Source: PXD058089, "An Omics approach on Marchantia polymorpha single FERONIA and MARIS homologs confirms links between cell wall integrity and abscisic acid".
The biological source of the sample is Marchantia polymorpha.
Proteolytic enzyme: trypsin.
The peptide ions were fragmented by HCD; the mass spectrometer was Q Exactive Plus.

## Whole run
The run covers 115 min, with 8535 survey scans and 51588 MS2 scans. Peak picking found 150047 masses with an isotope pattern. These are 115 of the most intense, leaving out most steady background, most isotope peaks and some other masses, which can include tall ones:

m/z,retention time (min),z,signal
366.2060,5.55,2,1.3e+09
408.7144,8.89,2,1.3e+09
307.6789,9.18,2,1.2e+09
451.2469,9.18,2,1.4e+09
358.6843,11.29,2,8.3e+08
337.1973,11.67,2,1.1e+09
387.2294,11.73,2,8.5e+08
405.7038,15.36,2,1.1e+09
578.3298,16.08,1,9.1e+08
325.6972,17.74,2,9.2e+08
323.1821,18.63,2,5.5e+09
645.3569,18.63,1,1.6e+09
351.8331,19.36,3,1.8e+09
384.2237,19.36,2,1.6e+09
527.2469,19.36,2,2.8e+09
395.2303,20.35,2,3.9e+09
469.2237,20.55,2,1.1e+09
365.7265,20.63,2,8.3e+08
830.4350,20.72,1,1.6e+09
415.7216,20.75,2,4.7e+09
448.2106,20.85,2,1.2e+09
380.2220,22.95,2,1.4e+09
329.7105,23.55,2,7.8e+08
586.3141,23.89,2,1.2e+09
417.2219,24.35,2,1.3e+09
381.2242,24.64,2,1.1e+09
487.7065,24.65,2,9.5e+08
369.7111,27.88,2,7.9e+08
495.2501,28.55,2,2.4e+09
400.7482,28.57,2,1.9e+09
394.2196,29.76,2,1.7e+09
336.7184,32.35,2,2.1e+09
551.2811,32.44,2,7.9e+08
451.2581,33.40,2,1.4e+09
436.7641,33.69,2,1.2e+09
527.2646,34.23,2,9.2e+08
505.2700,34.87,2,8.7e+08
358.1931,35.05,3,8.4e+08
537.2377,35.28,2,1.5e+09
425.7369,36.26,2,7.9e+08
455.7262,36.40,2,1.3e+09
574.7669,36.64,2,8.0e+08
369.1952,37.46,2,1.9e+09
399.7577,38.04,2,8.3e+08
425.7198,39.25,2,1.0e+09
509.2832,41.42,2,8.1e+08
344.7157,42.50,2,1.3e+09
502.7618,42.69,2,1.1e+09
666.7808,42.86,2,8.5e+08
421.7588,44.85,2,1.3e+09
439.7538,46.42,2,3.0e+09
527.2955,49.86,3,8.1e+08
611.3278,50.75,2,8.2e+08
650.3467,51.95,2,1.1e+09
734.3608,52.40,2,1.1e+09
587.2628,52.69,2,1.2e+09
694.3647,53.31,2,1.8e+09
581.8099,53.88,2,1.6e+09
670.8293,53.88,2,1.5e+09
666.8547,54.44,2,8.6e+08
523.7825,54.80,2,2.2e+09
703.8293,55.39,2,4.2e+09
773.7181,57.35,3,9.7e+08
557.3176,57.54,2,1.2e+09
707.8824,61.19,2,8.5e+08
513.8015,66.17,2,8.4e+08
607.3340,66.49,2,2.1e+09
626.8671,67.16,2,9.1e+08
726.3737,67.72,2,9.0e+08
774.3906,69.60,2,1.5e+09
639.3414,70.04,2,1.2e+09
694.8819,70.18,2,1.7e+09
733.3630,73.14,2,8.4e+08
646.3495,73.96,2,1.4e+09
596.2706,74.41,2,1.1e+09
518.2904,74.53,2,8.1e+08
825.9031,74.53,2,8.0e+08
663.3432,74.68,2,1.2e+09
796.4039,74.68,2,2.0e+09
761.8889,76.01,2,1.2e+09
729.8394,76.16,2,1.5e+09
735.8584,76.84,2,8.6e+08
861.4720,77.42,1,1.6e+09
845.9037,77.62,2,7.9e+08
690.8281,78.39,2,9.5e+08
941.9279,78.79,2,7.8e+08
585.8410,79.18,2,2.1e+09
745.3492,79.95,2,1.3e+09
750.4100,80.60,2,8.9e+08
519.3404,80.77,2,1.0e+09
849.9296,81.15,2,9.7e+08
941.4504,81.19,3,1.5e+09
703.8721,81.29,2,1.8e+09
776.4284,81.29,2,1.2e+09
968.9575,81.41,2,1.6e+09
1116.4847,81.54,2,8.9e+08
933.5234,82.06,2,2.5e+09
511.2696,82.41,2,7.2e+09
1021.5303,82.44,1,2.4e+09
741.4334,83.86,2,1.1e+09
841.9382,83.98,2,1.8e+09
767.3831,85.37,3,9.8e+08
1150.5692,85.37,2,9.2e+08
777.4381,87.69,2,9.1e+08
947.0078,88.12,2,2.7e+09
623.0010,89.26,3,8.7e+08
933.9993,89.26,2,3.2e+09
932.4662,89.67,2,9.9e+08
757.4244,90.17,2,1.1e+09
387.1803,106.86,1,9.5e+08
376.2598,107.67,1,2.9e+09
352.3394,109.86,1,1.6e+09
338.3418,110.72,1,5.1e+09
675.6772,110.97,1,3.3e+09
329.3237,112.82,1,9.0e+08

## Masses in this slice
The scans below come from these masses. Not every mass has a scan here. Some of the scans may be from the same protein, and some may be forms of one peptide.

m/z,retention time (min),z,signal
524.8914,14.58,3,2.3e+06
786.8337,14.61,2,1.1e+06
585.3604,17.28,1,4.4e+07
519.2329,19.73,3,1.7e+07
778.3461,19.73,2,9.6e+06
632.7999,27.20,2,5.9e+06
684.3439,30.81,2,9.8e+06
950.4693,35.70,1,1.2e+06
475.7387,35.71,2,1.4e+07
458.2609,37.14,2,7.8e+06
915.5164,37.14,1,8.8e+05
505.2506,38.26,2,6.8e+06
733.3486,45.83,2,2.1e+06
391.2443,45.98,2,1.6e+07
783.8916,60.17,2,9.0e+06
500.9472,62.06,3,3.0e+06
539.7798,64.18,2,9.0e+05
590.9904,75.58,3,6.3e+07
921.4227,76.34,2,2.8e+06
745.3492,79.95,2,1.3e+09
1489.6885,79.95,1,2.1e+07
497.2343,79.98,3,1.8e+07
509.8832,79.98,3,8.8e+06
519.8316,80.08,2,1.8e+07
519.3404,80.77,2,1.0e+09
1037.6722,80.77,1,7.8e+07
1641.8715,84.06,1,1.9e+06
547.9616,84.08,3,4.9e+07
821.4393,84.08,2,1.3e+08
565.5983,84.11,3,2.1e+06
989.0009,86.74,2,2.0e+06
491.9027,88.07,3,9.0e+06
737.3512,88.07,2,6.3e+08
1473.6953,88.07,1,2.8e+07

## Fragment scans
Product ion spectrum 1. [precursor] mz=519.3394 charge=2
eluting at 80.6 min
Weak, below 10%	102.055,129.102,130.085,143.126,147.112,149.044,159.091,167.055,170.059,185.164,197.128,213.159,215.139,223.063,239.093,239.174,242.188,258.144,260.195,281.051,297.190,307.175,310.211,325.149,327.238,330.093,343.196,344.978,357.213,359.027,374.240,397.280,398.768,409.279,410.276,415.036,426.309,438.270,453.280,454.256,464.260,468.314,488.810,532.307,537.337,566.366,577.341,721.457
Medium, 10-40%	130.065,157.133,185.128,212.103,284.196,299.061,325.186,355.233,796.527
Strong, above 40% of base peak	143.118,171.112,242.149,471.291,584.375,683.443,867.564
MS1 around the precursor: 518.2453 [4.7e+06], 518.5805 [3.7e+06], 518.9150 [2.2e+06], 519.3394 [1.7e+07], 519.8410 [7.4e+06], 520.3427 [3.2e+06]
Ion assignments:
- 147.112: y1
- 260.195: y2
- 374.240: y3
- 471.291: y4
- 584.375: y5
- 683.443: y6
- 796.527: y7
- 398.768: y7²⁺
- 867.564: y8
- 171.112: b2
- 242.149: b3
- 355.233: b4
- 129.102: y1-H2O
- 130.085: y1-NH3
- 242.188: y2-H2O
- 357.213: y3-NH3
- 453.280: y4-H2O
- 143.118: a2
- 327.238: a4
- 157.133: AL-CO internal
- 185.128: AL internal
- 185.164: LV-CO internal
- 212.103: PN internal
- 213.159: LV internal
- 284.196: VAL internal
- 310.211: VLP internal
- 325.186: LPN internal
- 397.280: ALVL internal
- 438.270: LPNL internal
Suggested sequence: AVALVLPNLK
Conf.: very high, 99%

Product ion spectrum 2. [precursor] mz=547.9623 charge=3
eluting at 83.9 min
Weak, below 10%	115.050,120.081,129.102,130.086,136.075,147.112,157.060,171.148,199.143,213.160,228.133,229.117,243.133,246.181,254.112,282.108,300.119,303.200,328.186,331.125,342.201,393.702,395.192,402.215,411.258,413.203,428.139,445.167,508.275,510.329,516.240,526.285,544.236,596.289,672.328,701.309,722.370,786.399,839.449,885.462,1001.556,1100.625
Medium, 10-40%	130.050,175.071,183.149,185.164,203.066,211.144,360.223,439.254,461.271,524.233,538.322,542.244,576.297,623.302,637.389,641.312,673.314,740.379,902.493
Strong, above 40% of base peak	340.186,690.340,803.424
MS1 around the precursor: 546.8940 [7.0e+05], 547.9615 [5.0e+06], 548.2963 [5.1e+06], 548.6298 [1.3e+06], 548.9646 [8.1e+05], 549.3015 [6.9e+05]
Ion assignments:
- 147.112: y1
- 246.181: y2
- 303.200: y3
- 360.223: y4
- 461.271: y5
- 576.297: y6
- 690.340: y7
- 803.424: y8
- 402.215: y8²⁺
- 902.493: y9
- 1001.556: y10
- 1100.625: y11
- 203.066: b2
- 300.119: b3
- 413.203: b4
- 542.244: b5
- 641.312: b6
- 740.379: b7
- 839.449: b8
- 129.102: y1-H2O
- 130.086: y1-NH3
- 672.328: y7-H2O
- 673.314: y7-NH3
- 786.399: y8-NH3
- 393.702: y8-NH3²⁺
- 885.462: y9-NH3
- 282.108: b3-H2O
- 395.192: b4-H2O
- 524.233: b5-H2O
- 623.302: b6-H2O
- 722.370: b7-H2O
- 175.071: a2
- 115.050: GG internal
- 171.148: VV-CO internal
- 183.149: PL-CO internal
- 185.164: VI-CO internal
- 199.143: VV internal
- 211.144: PL internal
- 213.160: VI internal
- 228.133: IN internal
- 229.117: EV internal
- 243.133: LE internal
- 328.186: EVV internal
- 331.125: NDT internal
- 340.186: PLE internal
- 342.201: LEV internal
- 439.254: PLEV internal
- 538.322: PLEVV internal
- 637.389: PLEVVV internal
Suggested sequence: DSPLEVVVINDTGGVK
Conf.: very high, 99%

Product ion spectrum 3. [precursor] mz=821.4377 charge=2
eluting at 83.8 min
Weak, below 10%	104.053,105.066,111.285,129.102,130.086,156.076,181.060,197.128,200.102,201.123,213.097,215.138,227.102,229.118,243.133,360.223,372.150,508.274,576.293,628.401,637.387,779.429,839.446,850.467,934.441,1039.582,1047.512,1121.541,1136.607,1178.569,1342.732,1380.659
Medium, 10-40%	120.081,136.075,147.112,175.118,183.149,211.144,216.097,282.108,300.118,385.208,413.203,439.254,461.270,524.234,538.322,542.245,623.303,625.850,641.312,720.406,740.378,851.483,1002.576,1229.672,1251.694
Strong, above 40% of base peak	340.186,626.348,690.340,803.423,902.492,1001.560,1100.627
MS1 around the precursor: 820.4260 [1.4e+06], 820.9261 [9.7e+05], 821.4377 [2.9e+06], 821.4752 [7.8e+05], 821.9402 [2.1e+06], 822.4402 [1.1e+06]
The same neutral mass as scan 2, in a different charge state and at about the same time. Shared peaks include scan 2's y4, y5, y6, y7, y8, y9, y10 and y11.
Ion assignments:
- 147.112: y1
- 360.223: y4
- 461.270: y5
- 576.293: y6
- 690.340: y7
- 803.423: y8
- 902.492: y9
- 1001.560: y10
- 1100.627: y11
- 1229.672: y12
- 720.406: y14²⁺
- 300.118: b3
- 413.203: b4
- 542.245: b5
- 641.312: b6
- 740.378: b7
- 839.446: b8
- 129.102: y1-H2O
- 130.086: y1-NH3
- 282.108: b3-H2O
- 524.234: b5-H2O
- 623.303: b6-H2O
- 385.208: a4
- 183.149: PL-CO internal
- 201.123: EV-CO internal
- 211.144: PL internal
- 215.138: LE-CO internal
- 216.097: TGG internal
- 229.118: EV internal
- 243.133: LE internal
- 340.186: PLE internal
- 439.254: PLEV internal
- 538.322: PLEVV internal
- 637.387: PLEVVV internal
Suggested sequence: DSPLEVVVINDTGGVK
Conf.: very high, 99%

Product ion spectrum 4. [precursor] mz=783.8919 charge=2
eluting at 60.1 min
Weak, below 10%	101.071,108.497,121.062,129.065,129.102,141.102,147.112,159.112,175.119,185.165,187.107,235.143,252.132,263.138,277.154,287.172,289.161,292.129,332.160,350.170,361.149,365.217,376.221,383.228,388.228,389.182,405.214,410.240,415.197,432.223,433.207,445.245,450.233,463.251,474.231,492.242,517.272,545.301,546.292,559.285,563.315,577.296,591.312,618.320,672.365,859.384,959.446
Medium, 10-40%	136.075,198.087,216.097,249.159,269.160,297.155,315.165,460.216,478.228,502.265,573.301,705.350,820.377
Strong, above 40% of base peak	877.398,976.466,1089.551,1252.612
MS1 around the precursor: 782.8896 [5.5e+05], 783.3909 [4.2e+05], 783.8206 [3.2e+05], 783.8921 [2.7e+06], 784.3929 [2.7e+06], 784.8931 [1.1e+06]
Ion assignments:
- 175.119: y1
- 289.161: y2
- 388.228: y3
- 517.272: y4
- 618.320: y5
- 705.350: y6
- 820.377: y7
- 877.398: y8
- 976.466: y9
- 1089.551: y10
- 1252.612: y11
- 129.065: b2
- 216.097: b3
- 315.165: b4
- 478.228: b5
- 591.312: b6
- 859.384: y8-H2O
- 959.446: y9-NH3
- 198.087: b3-H2O
- 297.155: b4-H2O
- 460.216: b5-H2O
- 573.301: b6-H2O
- 672.365: b7-H2O
- 101.071: a2
- 287.172: a4
- 450.233: a5
- 563.315: a6
- 159.112: SV-CO internal
- 187.107: SV internal
- 235.143: VY-CO internal
- 249.159: YI-CO internal
- 263.138: VY internal
- 277.154: YI internal
- 332.160: SVY-H2O internal
- 350.170: SVY internal
- 376.221: VYI internal
- 463.251: SVYI internal
- 136.075: immonium Y
Suggested sequence: GASVYIVGDSTEVNR
Conf.: very high, 99%

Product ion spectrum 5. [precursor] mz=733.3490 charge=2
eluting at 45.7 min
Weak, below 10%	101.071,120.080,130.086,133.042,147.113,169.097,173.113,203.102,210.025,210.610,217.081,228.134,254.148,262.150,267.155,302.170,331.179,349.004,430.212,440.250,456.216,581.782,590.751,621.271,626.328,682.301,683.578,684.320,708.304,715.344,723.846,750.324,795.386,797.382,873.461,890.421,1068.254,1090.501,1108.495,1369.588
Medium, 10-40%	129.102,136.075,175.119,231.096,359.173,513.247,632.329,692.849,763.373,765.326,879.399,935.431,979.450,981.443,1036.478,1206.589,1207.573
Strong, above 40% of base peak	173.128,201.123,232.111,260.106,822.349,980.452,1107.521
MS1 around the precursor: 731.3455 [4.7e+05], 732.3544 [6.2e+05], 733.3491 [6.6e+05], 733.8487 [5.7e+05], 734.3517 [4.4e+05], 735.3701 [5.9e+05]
Ion assignments:
- 175.119: y1
- 262.150: y2
- 621.271: y6
- 708.304: y7
- 765.326: y8
- 822.349: y9
- 935.431: y10
- 1036.478: y11
- 1107.521: y12
- 1206.589: y13
- 260.106: b2
- 359.173: b3
- 430.212: b4
- 1090.501: y12-NH3
- 513.247: b5-H2O
- 626.328: b6-H2O
- 133.042: a1
- 232.111: a2
- 331.179: a3
- 228.134: LGG internal
Suggested sequence: C(cam)VVATLGGSC(cam)GAASR
Conf.: very high, 99%

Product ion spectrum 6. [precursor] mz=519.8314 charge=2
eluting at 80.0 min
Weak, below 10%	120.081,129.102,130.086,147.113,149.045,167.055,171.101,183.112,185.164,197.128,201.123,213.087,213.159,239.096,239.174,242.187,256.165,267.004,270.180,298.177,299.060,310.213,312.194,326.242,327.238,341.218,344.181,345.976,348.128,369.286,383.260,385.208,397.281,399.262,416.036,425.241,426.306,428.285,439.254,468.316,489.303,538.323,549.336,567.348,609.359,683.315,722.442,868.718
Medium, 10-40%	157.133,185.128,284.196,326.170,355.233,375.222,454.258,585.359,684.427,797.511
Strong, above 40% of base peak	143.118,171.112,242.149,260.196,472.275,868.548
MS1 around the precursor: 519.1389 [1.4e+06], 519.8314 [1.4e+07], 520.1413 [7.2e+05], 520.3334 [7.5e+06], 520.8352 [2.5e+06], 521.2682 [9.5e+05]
Relative to scan 1, this peptide measures about 0.98 Da heavier. Recurring here: scan 1's b2, b3, b4, y1 and y2. Shifted by that mass: scan 1's y3 to 375.222, y4 to 472.275, y5 to 585.359, y6 to 684.427, y7 to 797.511.
Ion assignments:
- 147.113: y1
- 260.196: y2
- 375.222: y3
- 472.275: y4
- 585.359: y5
- 684.427: y6
- 797.511: y7
- 399.262: y7²⁺
- 868.548: y8
- 171.112: b2
- 242.149: b3
- 355.233: b4
- 129.102: y1-H2O
- 130.086: y1-NH3
- 242.187: y2-H2O
- 143.118: a2
- 327.238: a4
- 157.133: AL-CO internal
- 185.128: AL internal
- 185.164: LV-CO internal
- 213.087: PN(deam) internal
- 213.159: LV internal
- 284.196: VAL internal
- 310.213: VLP internal
- 326.170: LPN(deam) internal
- 326.242: LVL internal
- 397.281: ALVL internal
- 425.241: VLPN(deam) internal
- 439.254: LPN(deam)L internal
Suggested sequence: AVALVLPN(deam)LK
Conf.: very high, 99%

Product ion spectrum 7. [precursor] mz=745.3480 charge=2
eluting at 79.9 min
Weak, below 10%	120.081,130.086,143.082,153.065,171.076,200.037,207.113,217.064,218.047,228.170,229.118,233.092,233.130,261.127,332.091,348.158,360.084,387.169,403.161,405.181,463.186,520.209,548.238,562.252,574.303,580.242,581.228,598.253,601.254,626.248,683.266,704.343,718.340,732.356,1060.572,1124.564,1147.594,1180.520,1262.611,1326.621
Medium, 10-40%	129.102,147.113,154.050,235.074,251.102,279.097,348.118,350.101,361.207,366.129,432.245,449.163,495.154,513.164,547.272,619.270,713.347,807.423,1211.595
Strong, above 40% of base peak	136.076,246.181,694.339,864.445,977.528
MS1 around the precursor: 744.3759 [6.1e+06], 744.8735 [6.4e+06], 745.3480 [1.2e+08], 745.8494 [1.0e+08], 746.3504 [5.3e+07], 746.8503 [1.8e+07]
Ion assignments:
- 147.113: y1
- 246.181: y2
- 361.207: y3
- 432.245: y4
- 547.272: y5
- 694.339: y6
- 807.423: y7
- 864.445: y8
- 977.528: y9
- 1124.564: y10
- 1211.595: y11
- 1326.621: y12
- 279.097: b2
- 366.129: b3
- 513.164: b4
- 626.248: b5
- 683.266: b6
- 129.102: y1-H2O
- 130.086: y1-NH3
- 228.170: y2-H2O
- 1060.572: y10-CH4SO
- 1147.594: y11-CH4SO
- 348.118: b3-H2O
- 449.163: b4-CH4SO
- 495.154: b4-H2O
- 562.252: b5-CH4SO
- 619.270: b6-CH4SO
- 732.356: b7-CH4SO
- 1180.520: b11-CH4SO
- 251.102: a2
- 598.253: a5
- 713.347: p-CH4SO²⁺
- 217.064: SM(ox)-H2O internal
- 233.130: M(ox)L-CO internal
- 235.074: SM(ox) internal
- 261.127: M(ox)L internal
- 332.091: DSM(ox)-H2O internal
- 348.158: SM(ox)L internal
- 350.101: DSM(ox) internal
- 405.181: SM(ox)LG internal
- 463.186: DSM(ox)L internal
- 120.081: immonium F
- 136.076: immonium Y
Suggested sequence: YDSM(ox)LGIFDADVK
Conf.: very high, 99%

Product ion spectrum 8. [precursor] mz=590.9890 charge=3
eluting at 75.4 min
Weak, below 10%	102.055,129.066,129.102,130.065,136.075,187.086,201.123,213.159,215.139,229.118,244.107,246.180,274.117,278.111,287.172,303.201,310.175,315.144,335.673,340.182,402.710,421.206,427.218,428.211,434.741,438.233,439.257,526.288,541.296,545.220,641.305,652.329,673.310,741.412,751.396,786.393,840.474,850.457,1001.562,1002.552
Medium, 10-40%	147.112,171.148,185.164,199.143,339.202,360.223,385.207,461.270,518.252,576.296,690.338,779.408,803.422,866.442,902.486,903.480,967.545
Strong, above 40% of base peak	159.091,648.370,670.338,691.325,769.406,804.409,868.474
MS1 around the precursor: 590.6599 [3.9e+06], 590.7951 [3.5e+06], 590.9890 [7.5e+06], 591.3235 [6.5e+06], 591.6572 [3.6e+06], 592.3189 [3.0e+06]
Against scan 2, this peptide measures about 129.08 Da heavier. The peaks in common include that scan's y1, y2, y3, y4, y5 and y6.
Ion assignments:
- 147.112: y1
- 246.180: y2
- 303.201: y3
- 360.223: y4
- 461.270: y5
- 576.296: y6
- 691.325: y7
- 804.409: y8
- 402.710: y8²⁺
- 903.480: y9
- 1002.552: y10
- 428.211: b4
- 541.296: b5
- 670.338: b6
- 335.673: b6²⁺
- 769.406: b7
- 385.207: b7²⁺
- 868.474: b8
- 434.741: b8²⁺
- 967.545: b9
- 129.102: y1-H2O
- 673.310: y7-H2O
- 786.393: y8-H2O
- 652.329: b6-H2O
- 751.396: b7-H2O
- 850.457: b8-H2O
- 741.412: a7
- 840.474: a8
- 171.148: VV-CO internal
- 185.164: VI-CO internal
- 199.143: VV internal
- 201.123: EV-CO internal
- 213.159: VI internal
- 229.118: EV internal
- 427.218: SPLE internal
- 439.257: PLEV internal
- 102.055: immonium E
Suggested sequence: KDSPLEVVVIN(deam)DTGGVK
Conf.: high, 90%
Next best: KDSPLEVVVINDTGGVK at M+1 (very low, 10%)

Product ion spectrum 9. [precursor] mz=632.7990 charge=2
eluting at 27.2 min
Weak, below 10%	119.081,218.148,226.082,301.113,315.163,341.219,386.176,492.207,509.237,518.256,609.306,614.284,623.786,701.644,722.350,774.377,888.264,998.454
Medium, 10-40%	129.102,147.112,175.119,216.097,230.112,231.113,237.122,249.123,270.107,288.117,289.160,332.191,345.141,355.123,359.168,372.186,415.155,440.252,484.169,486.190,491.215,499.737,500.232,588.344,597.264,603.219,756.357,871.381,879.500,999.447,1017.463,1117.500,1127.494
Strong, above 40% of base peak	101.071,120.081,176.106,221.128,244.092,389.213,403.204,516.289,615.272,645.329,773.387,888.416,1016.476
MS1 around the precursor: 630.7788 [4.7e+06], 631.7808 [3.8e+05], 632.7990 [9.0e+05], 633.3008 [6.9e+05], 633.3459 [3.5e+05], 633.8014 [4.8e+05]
Ion assignments:
- 175.119: y1
- 289.160: y2
- 403.204: y3
- 516.289: y4
- 645.329: y5
- 773.387: y6
- 888.416: y7
- 1016.476: y8
- 249.123: b2
- 492.207: b4
- 386.176: y3-NH3
- 756.357: y6-NH3
- 871.381: y7-NH3
- 998.454: y8-H2O
- 999.447: y8-NH3
- 499.737: y8-H2O²⁺
- 500.232: y8-NH3²⁺
- 231.113: b2-H2O
- 359.168: b3-H2O
- 221.128: a2
- 216.097: QD-CO internal
- 230.112: TQ internal
- 244.092: QD internal
- 345.141: TQD internal
- 101.071: immonium Q
- 120.081: immonium F
Suggested sequence: FTQDQEINNR
Conf.: very high, 99%

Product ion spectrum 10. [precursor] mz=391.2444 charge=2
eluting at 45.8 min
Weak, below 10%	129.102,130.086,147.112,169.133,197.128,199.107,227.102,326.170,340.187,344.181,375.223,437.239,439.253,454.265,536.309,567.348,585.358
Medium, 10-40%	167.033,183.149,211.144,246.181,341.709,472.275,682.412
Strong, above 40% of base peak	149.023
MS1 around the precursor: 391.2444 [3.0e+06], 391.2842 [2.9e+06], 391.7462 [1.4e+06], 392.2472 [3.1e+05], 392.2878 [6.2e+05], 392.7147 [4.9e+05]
Ion assignments:
- 147.112: y1
- 246.181: y2
- 375.223: y3
- 472.275: y4
- 585.358: y5
- 682.412: y6
- 341.709: y6²⁺
- 197.128: b2
- 536.309: b5
- 129.102: y1-H2O
- 130.086: y1-NH3
- 454.265: y4-H2O
- 567.348: y5-H2O
- 169.133: a2
- 326.170: PEV internal
- 340.187: LPE internal
- 437.239: PLPE internal
- 439.253: LPEV internal
Suggested sequence: VPLPEVK
Conf.: very high, 99%

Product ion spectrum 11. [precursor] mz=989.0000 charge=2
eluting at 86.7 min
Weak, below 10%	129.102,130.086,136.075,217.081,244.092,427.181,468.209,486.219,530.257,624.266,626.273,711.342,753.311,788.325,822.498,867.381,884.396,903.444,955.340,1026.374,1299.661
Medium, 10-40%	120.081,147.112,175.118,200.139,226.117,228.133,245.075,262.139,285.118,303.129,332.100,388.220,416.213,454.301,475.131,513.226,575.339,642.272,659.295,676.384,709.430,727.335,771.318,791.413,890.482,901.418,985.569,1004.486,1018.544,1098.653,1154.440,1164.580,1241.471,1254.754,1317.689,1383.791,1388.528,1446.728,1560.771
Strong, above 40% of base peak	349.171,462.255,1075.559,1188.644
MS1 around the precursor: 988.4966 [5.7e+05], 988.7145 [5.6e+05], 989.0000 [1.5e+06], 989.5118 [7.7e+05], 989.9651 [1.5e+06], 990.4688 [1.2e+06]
Ion assignments:
- 147.112: y1
- 262.139: y2
- 349.171: y3
- 462.255: y4
- 575.339: y5
- 676.384: y6
- 791.413: y7
- 890.482: y8
- 1018.544: y9
- 1075.559: y10
- 1188.644: y11
- 1317.689: y12
- 1446.728: y13
- 1560.771: y14
- 303.129: b3
- 416.213: b4
- 530.257: b5
- 659.295: b6
- 901.418: b8
- 129.102: y1-H2O
- 130.086: y1-NH3
- 285.118: b3-H2O
- 513.226: b5-NH3
- 642.272: b6-NH3
- 771.318: b7-NH3
- 884.396: b8-NH3
- 388.220: a4
- 200.139: NL-CO internal
- 217.081: DT internal
- 228.133: NL internal
- 244.092: NE internal
- 486.219: LNEE internal
Suggested sequence: TSNLNEELGQVDTILSDK at M+1
Conf.: very high, 99%

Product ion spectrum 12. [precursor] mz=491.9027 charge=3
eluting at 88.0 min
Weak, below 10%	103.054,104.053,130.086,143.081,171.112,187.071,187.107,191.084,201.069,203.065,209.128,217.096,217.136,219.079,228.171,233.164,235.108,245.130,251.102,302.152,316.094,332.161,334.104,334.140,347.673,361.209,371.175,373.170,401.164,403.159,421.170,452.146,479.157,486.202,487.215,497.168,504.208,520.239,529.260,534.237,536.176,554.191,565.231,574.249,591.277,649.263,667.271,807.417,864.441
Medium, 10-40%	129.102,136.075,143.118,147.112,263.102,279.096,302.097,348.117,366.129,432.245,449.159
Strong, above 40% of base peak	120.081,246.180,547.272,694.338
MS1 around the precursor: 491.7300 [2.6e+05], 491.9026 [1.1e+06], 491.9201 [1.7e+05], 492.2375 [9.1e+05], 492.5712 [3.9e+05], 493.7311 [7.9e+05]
Against scan 7, the neutral mass is about 16.00 Da lighter. Shared peaks include that scan's y1, y2, y3, y4, y5, y6, y7 and y8. Shifted by that mass: scan 7's b4 to 497.168, b6 to 667.271.
Ion assignments:
- 147.112: y1
- 246.180: y2
- 361.209: y3
- 432.245: y4
- 547.272: y5
- 694.338: y6
- 347.673: y6²⁺
- 807.417: y7
- 864.441: y8
- 279.096: b2
- 366.129: b3
- 497.168: b4
- 667.271: b6
- 129.102: y1-H2O
- 130.086: y1-NH3
- 228.171: y2-H2O
- 529.260: y5-H2O
- 348.117: b3-H2O
- 479.157: b4-H2O
- 649.263: b6-H2O
- 251.102: a2
- 143.118: LG-CO internal
- 171.112: LG internal
- 187.071: DA internal
- 191.084: SM-CO internal
- 201.069: SM-H2O internal
- 203.065: DS internal
- 217.136: ML-CO internal
- 219.079: SM internal
- 235.108: FD-CO internal
- 245.130: ML internal
- 263.102: FD internal
- 302.097: DAD internal
- 302.152: MLG internal
- 316.094: DSM-H2O internal
- 332.161: SML internal
- 334.104: DSM internal
- 334.140: FDA internal
- 401.164: DADV internal
- 104.053: immonium M
- 120.081: immonium F
- 136.075: immonium Y
Suggested sequence: YDSMLGIFDADVK
Conf.: very high, 99%

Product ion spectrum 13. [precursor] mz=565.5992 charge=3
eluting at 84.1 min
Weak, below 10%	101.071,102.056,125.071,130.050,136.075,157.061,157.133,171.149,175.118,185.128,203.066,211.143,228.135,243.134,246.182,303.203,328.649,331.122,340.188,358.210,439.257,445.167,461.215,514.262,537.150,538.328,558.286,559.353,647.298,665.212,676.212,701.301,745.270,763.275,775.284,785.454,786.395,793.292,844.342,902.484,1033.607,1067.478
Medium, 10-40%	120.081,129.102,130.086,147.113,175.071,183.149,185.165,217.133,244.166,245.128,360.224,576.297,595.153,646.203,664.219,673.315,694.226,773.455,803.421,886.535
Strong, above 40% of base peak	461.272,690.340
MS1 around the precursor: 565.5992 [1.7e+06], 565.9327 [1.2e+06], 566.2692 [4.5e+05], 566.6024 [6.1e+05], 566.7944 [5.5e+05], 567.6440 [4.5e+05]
Relative to scan 2, the neutral mass is about 52.91 Da heavier. Recurring here: that scan's y2, y3, y4, y5, y6, y7, y8 and y9. Shifted by that mass: that scan's b5 to 595.153, b6 to 694.226, b7 to 793.292.
Ion assignments:
- 147.113: y1
- 246.182: y2
- 303.203: y3
- 360.224: y4
- 461.272: y5
- 576.297: y6
- 690.340: y7
- 803.421: y8
- 902.484: y9
- 203.066: b2
- 595.153: b5
- 694.226: b6
- 793.292: b7
- 129.102: y1-H2O
- 130.086: y1-NH3
- 558.286: y6-H2O
- 673.315: y7-NH3
- 786.395: y8-NH3
- 676.212: b6-H2O
- 775.284: b7-H2O
- 175.071: a2
- 183.149: PL-CO internal
- 211.143: PL internal
- 228.135: IN internal
- 331.122: NDT internal
Suggested sequence: DSPLEVVVINDTGGVK with an iron(III) ion in place of three protons (+52.911 Da); the site is not settled
Conf.: high, 90%

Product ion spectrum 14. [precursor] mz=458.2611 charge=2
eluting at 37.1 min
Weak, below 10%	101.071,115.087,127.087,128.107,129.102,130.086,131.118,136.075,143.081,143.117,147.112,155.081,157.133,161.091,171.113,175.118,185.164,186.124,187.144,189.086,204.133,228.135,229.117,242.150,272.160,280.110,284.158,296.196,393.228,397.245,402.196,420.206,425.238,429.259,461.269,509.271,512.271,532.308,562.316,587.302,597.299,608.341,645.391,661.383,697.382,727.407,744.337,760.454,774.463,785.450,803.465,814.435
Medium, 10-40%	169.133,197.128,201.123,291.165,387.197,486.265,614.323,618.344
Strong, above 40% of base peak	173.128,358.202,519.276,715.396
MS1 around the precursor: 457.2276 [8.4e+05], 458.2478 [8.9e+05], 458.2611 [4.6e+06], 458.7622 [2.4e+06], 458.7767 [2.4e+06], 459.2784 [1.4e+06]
Ion assignments:
- 147.112: y1
- 204.133: y2
- 291.165: y3
- 420.206: y4
- 519.276: y5
- 618.344: y6
- 715.396: y7
- 358.202: y7²⁺
- 201.123: b2
- 397.245: b4
- 129.102: y1-H2O
- 130.086: y1-NH3
- 186.124: y2-H2O
- 402.196: y4-H2O
- 697.382: y7-H2O
- 173.128: a2
- 169.133: PV-CO internal
- 197.128: PV internal
- 229.117: VE internal
- 296.196: PVV internal
- 425.238: PVVE internal
- 512.271: PVVES internal
Suggested sequence: SLPVVESGK
Conf.: very high, 99%
Likely interfering peptide: TSLQVPDR/2 at m/z 458.25, with y1 175.118, b2 189.086, y3 387.197, y4 486.265, y5 614.323, y6 727.407, y7 814.435

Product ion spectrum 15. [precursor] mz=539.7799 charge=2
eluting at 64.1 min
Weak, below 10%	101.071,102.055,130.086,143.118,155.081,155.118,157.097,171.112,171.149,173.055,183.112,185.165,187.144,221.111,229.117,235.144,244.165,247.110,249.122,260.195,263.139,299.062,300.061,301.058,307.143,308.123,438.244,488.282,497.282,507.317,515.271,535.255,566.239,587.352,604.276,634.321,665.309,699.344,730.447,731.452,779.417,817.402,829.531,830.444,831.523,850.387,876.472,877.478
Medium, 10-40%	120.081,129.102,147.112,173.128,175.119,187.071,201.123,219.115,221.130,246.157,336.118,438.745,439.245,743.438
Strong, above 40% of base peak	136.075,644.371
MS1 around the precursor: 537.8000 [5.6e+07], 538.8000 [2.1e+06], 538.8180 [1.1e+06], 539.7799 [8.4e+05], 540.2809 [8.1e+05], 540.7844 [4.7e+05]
Ion assignments:
- 175.119: y1
- 246.157: y2
- 488.282: y4
- 587.352: y5
- 644.371: y6
- 743.438: y7
- 173.055: b2
- 336.118: b3
- 308.123: a3
- 102.055: immonium E
- 136.075: immonium Y
Suggested sequence: DGYVGVLEAR
Conf.: very high, 99%

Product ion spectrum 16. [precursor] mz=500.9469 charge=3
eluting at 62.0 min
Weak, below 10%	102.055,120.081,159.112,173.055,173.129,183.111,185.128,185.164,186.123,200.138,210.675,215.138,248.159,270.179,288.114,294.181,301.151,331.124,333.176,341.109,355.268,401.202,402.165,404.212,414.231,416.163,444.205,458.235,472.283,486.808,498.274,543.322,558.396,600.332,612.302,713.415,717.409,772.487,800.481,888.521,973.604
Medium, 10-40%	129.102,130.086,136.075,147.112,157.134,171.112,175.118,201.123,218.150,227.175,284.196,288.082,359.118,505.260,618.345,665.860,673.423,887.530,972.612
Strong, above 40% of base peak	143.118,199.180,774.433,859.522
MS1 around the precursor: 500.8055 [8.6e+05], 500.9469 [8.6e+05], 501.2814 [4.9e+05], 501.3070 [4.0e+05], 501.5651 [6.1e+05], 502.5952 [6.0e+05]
Ion assignments:
- 147.112: y1
- 558.396: y5
- 673.423: y6
- 772.487: y7
- 859.522: y8
- 972.612: y9
- 486.808: y9²⁺
- 665.860: y13²⁺
- 171.112: b2
- 129.102: y1-H2O
- 130.086: y1-NH3
- 355.268: y3-H2O
- 143.118: a2
- 200.138: a3
- 288.082: GDD internal
- 301.151: DGK internal
- 359.118: GDDA internal
- 414.231: DGKI internal
Suggested sequence: AVGDDAISVDGKIIK
Conf.: very high, 99%

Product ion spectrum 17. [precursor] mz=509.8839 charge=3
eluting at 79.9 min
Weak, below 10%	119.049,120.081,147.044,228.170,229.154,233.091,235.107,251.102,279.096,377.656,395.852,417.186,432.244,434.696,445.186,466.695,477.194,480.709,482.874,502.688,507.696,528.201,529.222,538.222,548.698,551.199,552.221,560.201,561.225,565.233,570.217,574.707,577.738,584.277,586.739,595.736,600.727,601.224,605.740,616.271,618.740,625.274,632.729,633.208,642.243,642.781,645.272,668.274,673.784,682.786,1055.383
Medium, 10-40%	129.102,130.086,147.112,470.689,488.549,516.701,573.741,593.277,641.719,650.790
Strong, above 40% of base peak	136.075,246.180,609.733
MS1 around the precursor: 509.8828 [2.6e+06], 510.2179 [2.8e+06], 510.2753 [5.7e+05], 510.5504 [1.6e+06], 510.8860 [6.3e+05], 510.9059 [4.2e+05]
Ion assignments:
- 147.112: y1
- 246.180: y2
- 432.244: y4
- 625.274: y11²⁺
- 417.186: y11³⁺
- 682.786: y12²⁺
- 279.096: b2
- 129.102: y1-H2O
- 130.086: y1-NH3
- 228.170: y2-H2O
- 229.154: y2-NH3
- 593.277: y11-CH4SO²⁺
- 616.271: y11-H2O²⁺
- 650.790: y12-CH4SO²⁺
- 673.784: y12-H2O²⁺
- 251.102: a2
- 488.549: p-CH4SO³⁺
- 120.081: immonium F
- 136.075: immonium Y
Suggested sequence: YDSM(ox)LGIFDADVK with a calcium ion in place of two protons (+37.947 Da); the site is not settled
Conf.: low, 40%

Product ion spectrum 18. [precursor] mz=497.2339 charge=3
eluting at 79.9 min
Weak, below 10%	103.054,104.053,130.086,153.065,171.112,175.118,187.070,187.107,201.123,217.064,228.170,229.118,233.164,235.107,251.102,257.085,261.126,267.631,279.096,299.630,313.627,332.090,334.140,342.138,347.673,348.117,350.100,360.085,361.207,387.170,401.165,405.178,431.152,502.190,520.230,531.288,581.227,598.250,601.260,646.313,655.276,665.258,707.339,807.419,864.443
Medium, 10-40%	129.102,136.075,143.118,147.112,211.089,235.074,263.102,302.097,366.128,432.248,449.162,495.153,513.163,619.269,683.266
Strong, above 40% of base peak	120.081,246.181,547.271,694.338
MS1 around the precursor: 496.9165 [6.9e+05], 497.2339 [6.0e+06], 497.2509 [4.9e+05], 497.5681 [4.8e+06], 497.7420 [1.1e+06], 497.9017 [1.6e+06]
The same neutral mass as scan 7, at another charge and at about the same time. The peaks in common include scan 7's y1, y2, y3, y4, y5, y6, y7 and y8.
Ion assignments:
- 147.112: y1
- 246.181: y2
- 361.207: y3
- 432.248: y4
- 547.271: y5
- 694.338: y6
- 347.673: y6²⁺
- 807.419: y7
- 864.443: y8
- 279.096: b2
- 366.128: b3
- 513.163: b4
- 683.266: b6
- 129.102: y1-H2O
- 130.086: y1-NH3
- 228.170: y2-H2O
- 348.117: b3-H2O
- 449.162: b4-CH4SO
- 495.153: b4-H2O
- 619.269: b6-CH4SO
- 665.258: b6-H2O
- 251.102: a2
- 655.276: a6
- 143.118: LG-CO internal
- 171.112: LG internal
- 187.070: DA internal
- 217.064: SM(ox)-H2O internal
- 235.074: SM(ox) internal
- 235.107: FD-CO internal
- 261.126: M(ox)L internal
- 263.102: FD internal
- 302.097: DAD internal
- 332.090: DSM(ox)-H2O internal
- 334.140: FDA internal
- 350.100: DSM(ox) internal
- 401.165: DADV internal
- 405.178: SM(ox)LG internal
- 104.053: immonium M
- 120.081: immonium F
- 136.075: immonium Y
Suggested sequence: YDSM(ox)LGIFDADVK
Conf.: very high, 99%

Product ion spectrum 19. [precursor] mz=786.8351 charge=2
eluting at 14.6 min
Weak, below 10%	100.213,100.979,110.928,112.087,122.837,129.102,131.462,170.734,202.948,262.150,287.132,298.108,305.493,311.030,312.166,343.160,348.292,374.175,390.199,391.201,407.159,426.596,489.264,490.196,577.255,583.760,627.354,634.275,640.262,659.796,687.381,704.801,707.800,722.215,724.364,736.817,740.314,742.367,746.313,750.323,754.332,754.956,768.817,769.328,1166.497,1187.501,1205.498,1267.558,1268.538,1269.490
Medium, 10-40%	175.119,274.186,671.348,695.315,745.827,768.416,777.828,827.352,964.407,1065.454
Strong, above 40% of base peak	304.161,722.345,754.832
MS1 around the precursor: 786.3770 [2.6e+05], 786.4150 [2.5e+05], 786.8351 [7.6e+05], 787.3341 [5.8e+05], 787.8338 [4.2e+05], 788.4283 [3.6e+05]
Ion assignments:
- 175.119: y1
- 304.161: y2
- 577.255: y5
- 740.314: y6
- 827.352: y7
- 964.407: y8
- 1065.454: y9
- 1166.497: y10
- 583.760: y10²⁺
- 1267.558: y11
- 634.275: y11²⁺
- 707.800: y12²⁺
- 407.159: b4
- 746.313: b7
- 1269.490: b12
- 287.132: y2-NH3
- 343.160: b4-CH4SO
- 490.196: b5-H2O
- 1205.498: b12-CH4SO
- 754.832: p-CH4SO²⁺
- 777.828: p-H2O²⁺
- 112.087: immonium R-NH3
Suggested sequence: GTM(ox)TTTHSYTGDQ(deam)R
Conf.: very high, 99%

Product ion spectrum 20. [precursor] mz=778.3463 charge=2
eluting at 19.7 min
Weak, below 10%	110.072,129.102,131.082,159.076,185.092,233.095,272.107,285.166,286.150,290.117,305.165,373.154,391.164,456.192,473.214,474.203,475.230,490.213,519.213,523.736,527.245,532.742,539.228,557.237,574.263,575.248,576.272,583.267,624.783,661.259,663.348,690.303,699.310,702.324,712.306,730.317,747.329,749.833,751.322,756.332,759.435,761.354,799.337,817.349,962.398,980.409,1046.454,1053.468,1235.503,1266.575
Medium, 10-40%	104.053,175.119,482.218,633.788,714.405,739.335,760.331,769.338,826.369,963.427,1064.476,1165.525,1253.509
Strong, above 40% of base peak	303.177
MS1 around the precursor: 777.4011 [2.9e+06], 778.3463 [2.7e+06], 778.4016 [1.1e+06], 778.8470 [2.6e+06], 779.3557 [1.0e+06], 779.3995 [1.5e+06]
Ion assignments:
- 175.119: y1
- 303.177: y2
- 475.230: y4
- 576.272: y5
- 739.335: y6
- 826.369: y7
- 963.427: y8
- 482.218: y8²⁺
- 1064.476: y9
- 532.742: y9²⁺
- 1165.525: y10
- 583.267: y10²⁺
- 1266.575: y11
- 633.788: y11²⁺
- 699.310: y12²⁺
- 749.833: y13²⁺
- 159.076: b2
- 290.117: b3
- 391.164: b4
- 730.317: b7
- 817.349: b8
- 980.409: b9
- 1253.509: b12
- 285.166: y2-H2O
- 286.150: y2-NH3
- 473.214: y8-H2O²⁺
- 523.736: y9-H2O²⁺
- 574.263: y10-H2O²⁺
- 624.783: y11-H2O²⁺
- 690.303: y12-H2O²⁺
- 272.107: b3-H2O
- 373.154: b4-H2O
- 474.203: b5-H2O
- 575.248: b6-H2O
- 712.306: b7-H2O
- 799.337: b8-H2O
- 962.398: b9-H2O
- 1235.503: b12-H2O
- 131.082: a2
- 702.324: a7
- 769.338: p-H2O²⁺
- 233.095: TM internal
- 104.053: immonium M
- 110.072: immonium H
Suggested sequence: GTMTTTHSYTGDQR
Conf.: very high, 99%

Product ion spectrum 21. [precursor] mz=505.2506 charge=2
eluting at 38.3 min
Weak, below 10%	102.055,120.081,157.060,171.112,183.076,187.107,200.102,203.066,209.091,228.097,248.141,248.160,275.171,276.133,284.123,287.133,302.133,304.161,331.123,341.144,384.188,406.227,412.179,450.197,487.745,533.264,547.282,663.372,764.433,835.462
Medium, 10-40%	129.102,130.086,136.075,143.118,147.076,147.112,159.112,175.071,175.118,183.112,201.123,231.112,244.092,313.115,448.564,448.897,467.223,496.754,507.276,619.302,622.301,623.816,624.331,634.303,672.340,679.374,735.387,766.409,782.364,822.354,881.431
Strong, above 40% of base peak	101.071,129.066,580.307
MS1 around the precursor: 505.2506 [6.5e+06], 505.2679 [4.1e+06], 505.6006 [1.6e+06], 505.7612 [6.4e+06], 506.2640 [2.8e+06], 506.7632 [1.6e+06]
Ion assignments:
- 175.118: y1
- 304.161: y2
- 467.223: y3
- 580.307: y4
- 679.374: y5
- 766.409: y6
- 881.431: y7
- 129.066: b2
- 244.092: b3
- 331.123: b4
- 287.133: y2-NH3
- 450.197: y3-NH3
- 313.115: b4-H2O
- 412.179: b5-H2O
- 101.071: a2
- 159.112: SV-CO internal
- 175.071: DS-CO internal
- 187.107: SV internal
- 203.066: DS internal
- 284.123: DSV-H2O internal
- 302.133: DSV internal
- 102.055: immonium E
- 136.075: immonium Y
Suggested sequence: GADSVIYER
Conf.: very high, 99%

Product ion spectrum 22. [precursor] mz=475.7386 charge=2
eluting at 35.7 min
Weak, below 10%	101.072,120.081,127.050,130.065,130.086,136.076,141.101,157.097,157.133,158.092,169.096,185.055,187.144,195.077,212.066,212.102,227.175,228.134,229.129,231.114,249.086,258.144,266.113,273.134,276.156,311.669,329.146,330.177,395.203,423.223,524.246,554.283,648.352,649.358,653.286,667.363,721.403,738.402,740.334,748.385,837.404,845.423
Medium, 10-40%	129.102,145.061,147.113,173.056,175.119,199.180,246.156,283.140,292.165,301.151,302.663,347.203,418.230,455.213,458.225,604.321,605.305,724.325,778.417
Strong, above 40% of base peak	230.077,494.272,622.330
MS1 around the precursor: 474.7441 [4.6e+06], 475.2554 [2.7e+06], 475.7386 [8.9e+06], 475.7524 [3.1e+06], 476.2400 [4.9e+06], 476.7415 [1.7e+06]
Ion assignments:
- 175.119: y1
- 246.156: y2
- 347.203: y3
- 494.272: y4
- 622.330: y5
- 311.669: y5²⁺
- 721.403: y6
- 778.417: y7
- 173.056: b2
- 230.077: b3
- 329.146: b4
- 158.092: y1-NH3
- 229.129: y2-NH3
- 330.177: y3-NH3
- 604.321: y5-H2O
- 605.305: y5-NH3
- 302.663: y5-H2O²⁺
- 212.066: b3-H2O
- 145.061: a2
- 301.151: a4
- 129.102: GV-CO internal
- 157.097: GV internal
- 228.134: VQ internal
- 101.072: immonium Q
- 120.081: immonium F
Suggested sequence: DGGVQFTAR
Conf.: very high, 99%

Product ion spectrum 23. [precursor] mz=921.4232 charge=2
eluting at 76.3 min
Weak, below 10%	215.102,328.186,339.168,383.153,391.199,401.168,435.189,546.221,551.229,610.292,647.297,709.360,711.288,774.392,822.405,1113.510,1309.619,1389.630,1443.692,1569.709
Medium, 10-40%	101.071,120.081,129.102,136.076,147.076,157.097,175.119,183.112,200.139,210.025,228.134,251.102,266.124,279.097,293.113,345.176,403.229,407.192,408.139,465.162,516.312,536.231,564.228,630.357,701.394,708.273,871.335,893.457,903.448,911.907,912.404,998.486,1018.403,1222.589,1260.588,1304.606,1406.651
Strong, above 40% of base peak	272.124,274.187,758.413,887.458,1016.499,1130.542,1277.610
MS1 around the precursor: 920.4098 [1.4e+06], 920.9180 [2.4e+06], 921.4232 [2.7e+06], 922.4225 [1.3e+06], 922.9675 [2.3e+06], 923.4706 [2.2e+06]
Ion assignments:
- 175.119: y1
- 274.187: y2
- 403.229: y3
- 516.312: y4
- 630.357: y5
- 701.394: y6
- 758.413: y7
- 887.458: y8
- 1016.499: y9
- 1130.542: y10
- 1277.610: y11
- 1406.651: y12
- 1569.709: y13
- 157.097: b2
- 272.124: b3
- 435.189: b4
- 564.228: b5
- 998.486: y9-H2O
- 1113.510: y10-NH3
- 1260.588: y11-NH3
- 1389.630: y12-NH3
- 546.221: b5-H2O
- 129.102: a2
- 407.192: a4
- 536.231: a5
- 911.907: p-H2O²⁺
- 912.404: p-NH3²⁺
- 200.139: NL-CO internal
- 215.102: VD internal
- 228.134: NL internal
- 251.102: DY-CO internal
- 279.097: DY internal
- 293.113: YE internal
- 408.139: DYE internal
- 120.081: immonium F
- 136.076: immonium Y
Suggested sequence: GVDYEFNEEGANLEVR at M+1
Conf.: very high, 99%

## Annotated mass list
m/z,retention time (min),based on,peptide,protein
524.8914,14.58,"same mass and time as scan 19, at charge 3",GTM(ox)TTTHSYTGDQ(deam)R,Glyceraldehyde-3-phosphate dehydrogenase (A0A176W4W7)
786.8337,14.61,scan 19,GTM(ox)TTTHSYTGDQ(deam)R,Glyceraldehyde-3-phosphate dehydrogenase (A0A176W4W7)
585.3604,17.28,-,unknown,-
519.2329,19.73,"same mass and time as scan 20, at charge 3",GTMTTTHSYTGDQR,Glyceraldehyde-3-phosphate dehydrogenase (A0A176W4W7)
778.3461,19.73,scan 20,GTMTTTHSYTGDQR,Glyceraldehyde-3-phosphate dehydrogenase (A0A176W4W7)
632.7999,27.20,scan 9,FTQDQEINNR,Phospholipid-transporting ATPase (A0AAF6BCY8)
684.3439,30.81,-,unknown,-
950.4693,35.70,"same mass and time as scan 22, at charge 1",DGGVQFTAR,CS domain-containing protein (A0A176W3G8)
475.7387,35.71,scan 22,DGGVQFTAR,CS domain-containing protein (A0A176W3G8)
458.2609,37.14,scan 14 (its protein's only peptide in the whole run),SLPVVESGK,CBS domain-containing protein (A0A176WH12) (rests on one peptide)
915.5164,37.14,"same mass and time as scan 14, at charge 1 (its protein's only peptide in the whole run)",SLPVVESGK,CBS domain-containing protein (A0A176WH12) (rests on one peptide)
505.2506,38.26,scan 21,GADSVIYER,Phospholipid-transporting ATPase (A0AAF6BCY8)
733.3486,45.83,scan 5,C(cam)VVATLGGSC(cam)GAASR,CS domain-containing protein (A0A176W3G8)
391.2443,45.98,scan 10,VPLPEVK,CS domain-containing protein (A0A176W3G8)
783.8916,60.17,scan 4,GASVYIVGDSTEVNR,CS domain-containing protein (A0A176W3G8)
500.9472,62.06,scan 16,AVGDDAISVDGKIIK,Glyceraldehyde-3-phosphate dehydrogenase (A0A176W4W7)
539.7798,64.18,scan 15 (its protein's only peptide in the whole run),DGYVGVLEAR,non-specific serine/threonine protein kinase (A0A176WB15) (rests on one peptide)
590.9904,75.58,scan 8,KDSPLEVVVIN(deam)DTGGVK,Glyceraldehyde-3-phosphate dehydrogenase (A0A176W4W7)
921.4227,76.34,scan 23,GVDYEFNEEGANLEVR at M+1,CS domain-containing protein (A0A176W3G8)
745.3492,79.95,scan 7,YDSM(ox)LGIFDADVK,Glyceraldehyde-3-phosphate dehydrogenase (A0A176W4W7)
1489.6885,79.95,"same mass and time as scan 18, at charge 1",YDSM(ox)LGIFDADVK,Glyceraldehyde-3-phosphate dehydrogenase (A0A176W4W7)
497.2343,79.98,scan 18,YDSM(ox)LGIFDADVK,Glyceraldehyde-3-phosphate dehydrogenase (A0A176W4W7)
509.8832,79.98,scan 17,"YDSM(ox)LGIFDADVK plus a calcium ion in place of two protons (+37.947 Da), site not determined (only a guess)","Glyceraldehyde-3-phosphate dehydrogenase (A0A176W4W7), if the peptide is right"
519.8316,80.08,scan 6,AVALVLPN(deam)LK,Glyceraldehyde-3-phosphate dehydrogenase (A0A176W4W7)
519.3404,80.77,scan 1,AVALVLPNLK,Glyceraldehyde-3-phosphate dehydrogenase (A0A176W4W7)
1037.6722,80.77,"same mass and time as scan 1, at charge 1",AVALVLPNLK,Glyceraldehyde-3-phosphate dehydrogenase (A0A176W4W7)
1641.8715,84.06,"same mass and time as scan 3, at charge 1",DSPLEVVVINDTGGVK,Glyceraldehyde-3-phosphate dehydrogenase (A0A176W4W7)
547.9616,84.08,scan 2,DSPLEVVVINDTGGVK,Glyceraldehyde-3-phosphate dehydrogenase (A0A176W4W7)
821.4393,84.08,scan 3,DSPLEVVVINDTGGVK,Glyceraldehyde-3-phosphate dehydrogenase (A0A176W4W7)
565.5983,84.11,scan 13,"DSPLEVVVINDTGGVK plus an iron(III) ion in place of three protons (+52.911 Da), site not determined",Glyceraldehyde-3-phosphate dehydrogenase (A0A176W4W7)
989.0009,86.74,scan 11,TSNLNEELGQVDTILSDK at M+1,Phospholipid-transporting ATPase (A0AAF6BCY8)
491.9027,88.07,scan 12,YDSMLGIFDADVK,Glyceraldehyde-3-phosphate dehydrogenase (A0A176W4W7)
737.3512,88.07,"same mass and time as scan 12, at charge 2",YDSMLGIFDADVK,Glyceraldehyde-3-phosphate dehydrogenase (A0A176W4W7)
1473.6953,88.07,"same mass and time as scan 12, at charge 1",YDSMLGIFDADVK,Glyceraldehyde-3-phosphate dehydrogenase (A0A176W4W7)

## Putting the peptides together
- Scans 1, 2, 3, 6, 7, 8, 12, 13, 16, 18, 19 and 20: 6 peptides of Glyceraldehyde-3-phosphate dehydrogenase (AXG93_4577s1050, A0A176W4W7). These scans cover residues 91-107, 115-142, 241-254 and 283-292 of its 405 residues. Scan 17 may belong here too.
- Scans 4, 5, 10, 22 and 23: 5 peptides of CS domain-containing protein (AXG93_1440s1080, A0A176W3G8). These scans cover residues 101-132, 213-227 and 285-299 of its 419 residues.
- Scans 9, 11 and 21: 3 peptides of Phospholipid-transporting ATPase (Mp_4g23410, A0AAF6BCY8). These scans cover residues 137-146, 414-431 and 626-634 of its 1231 residues.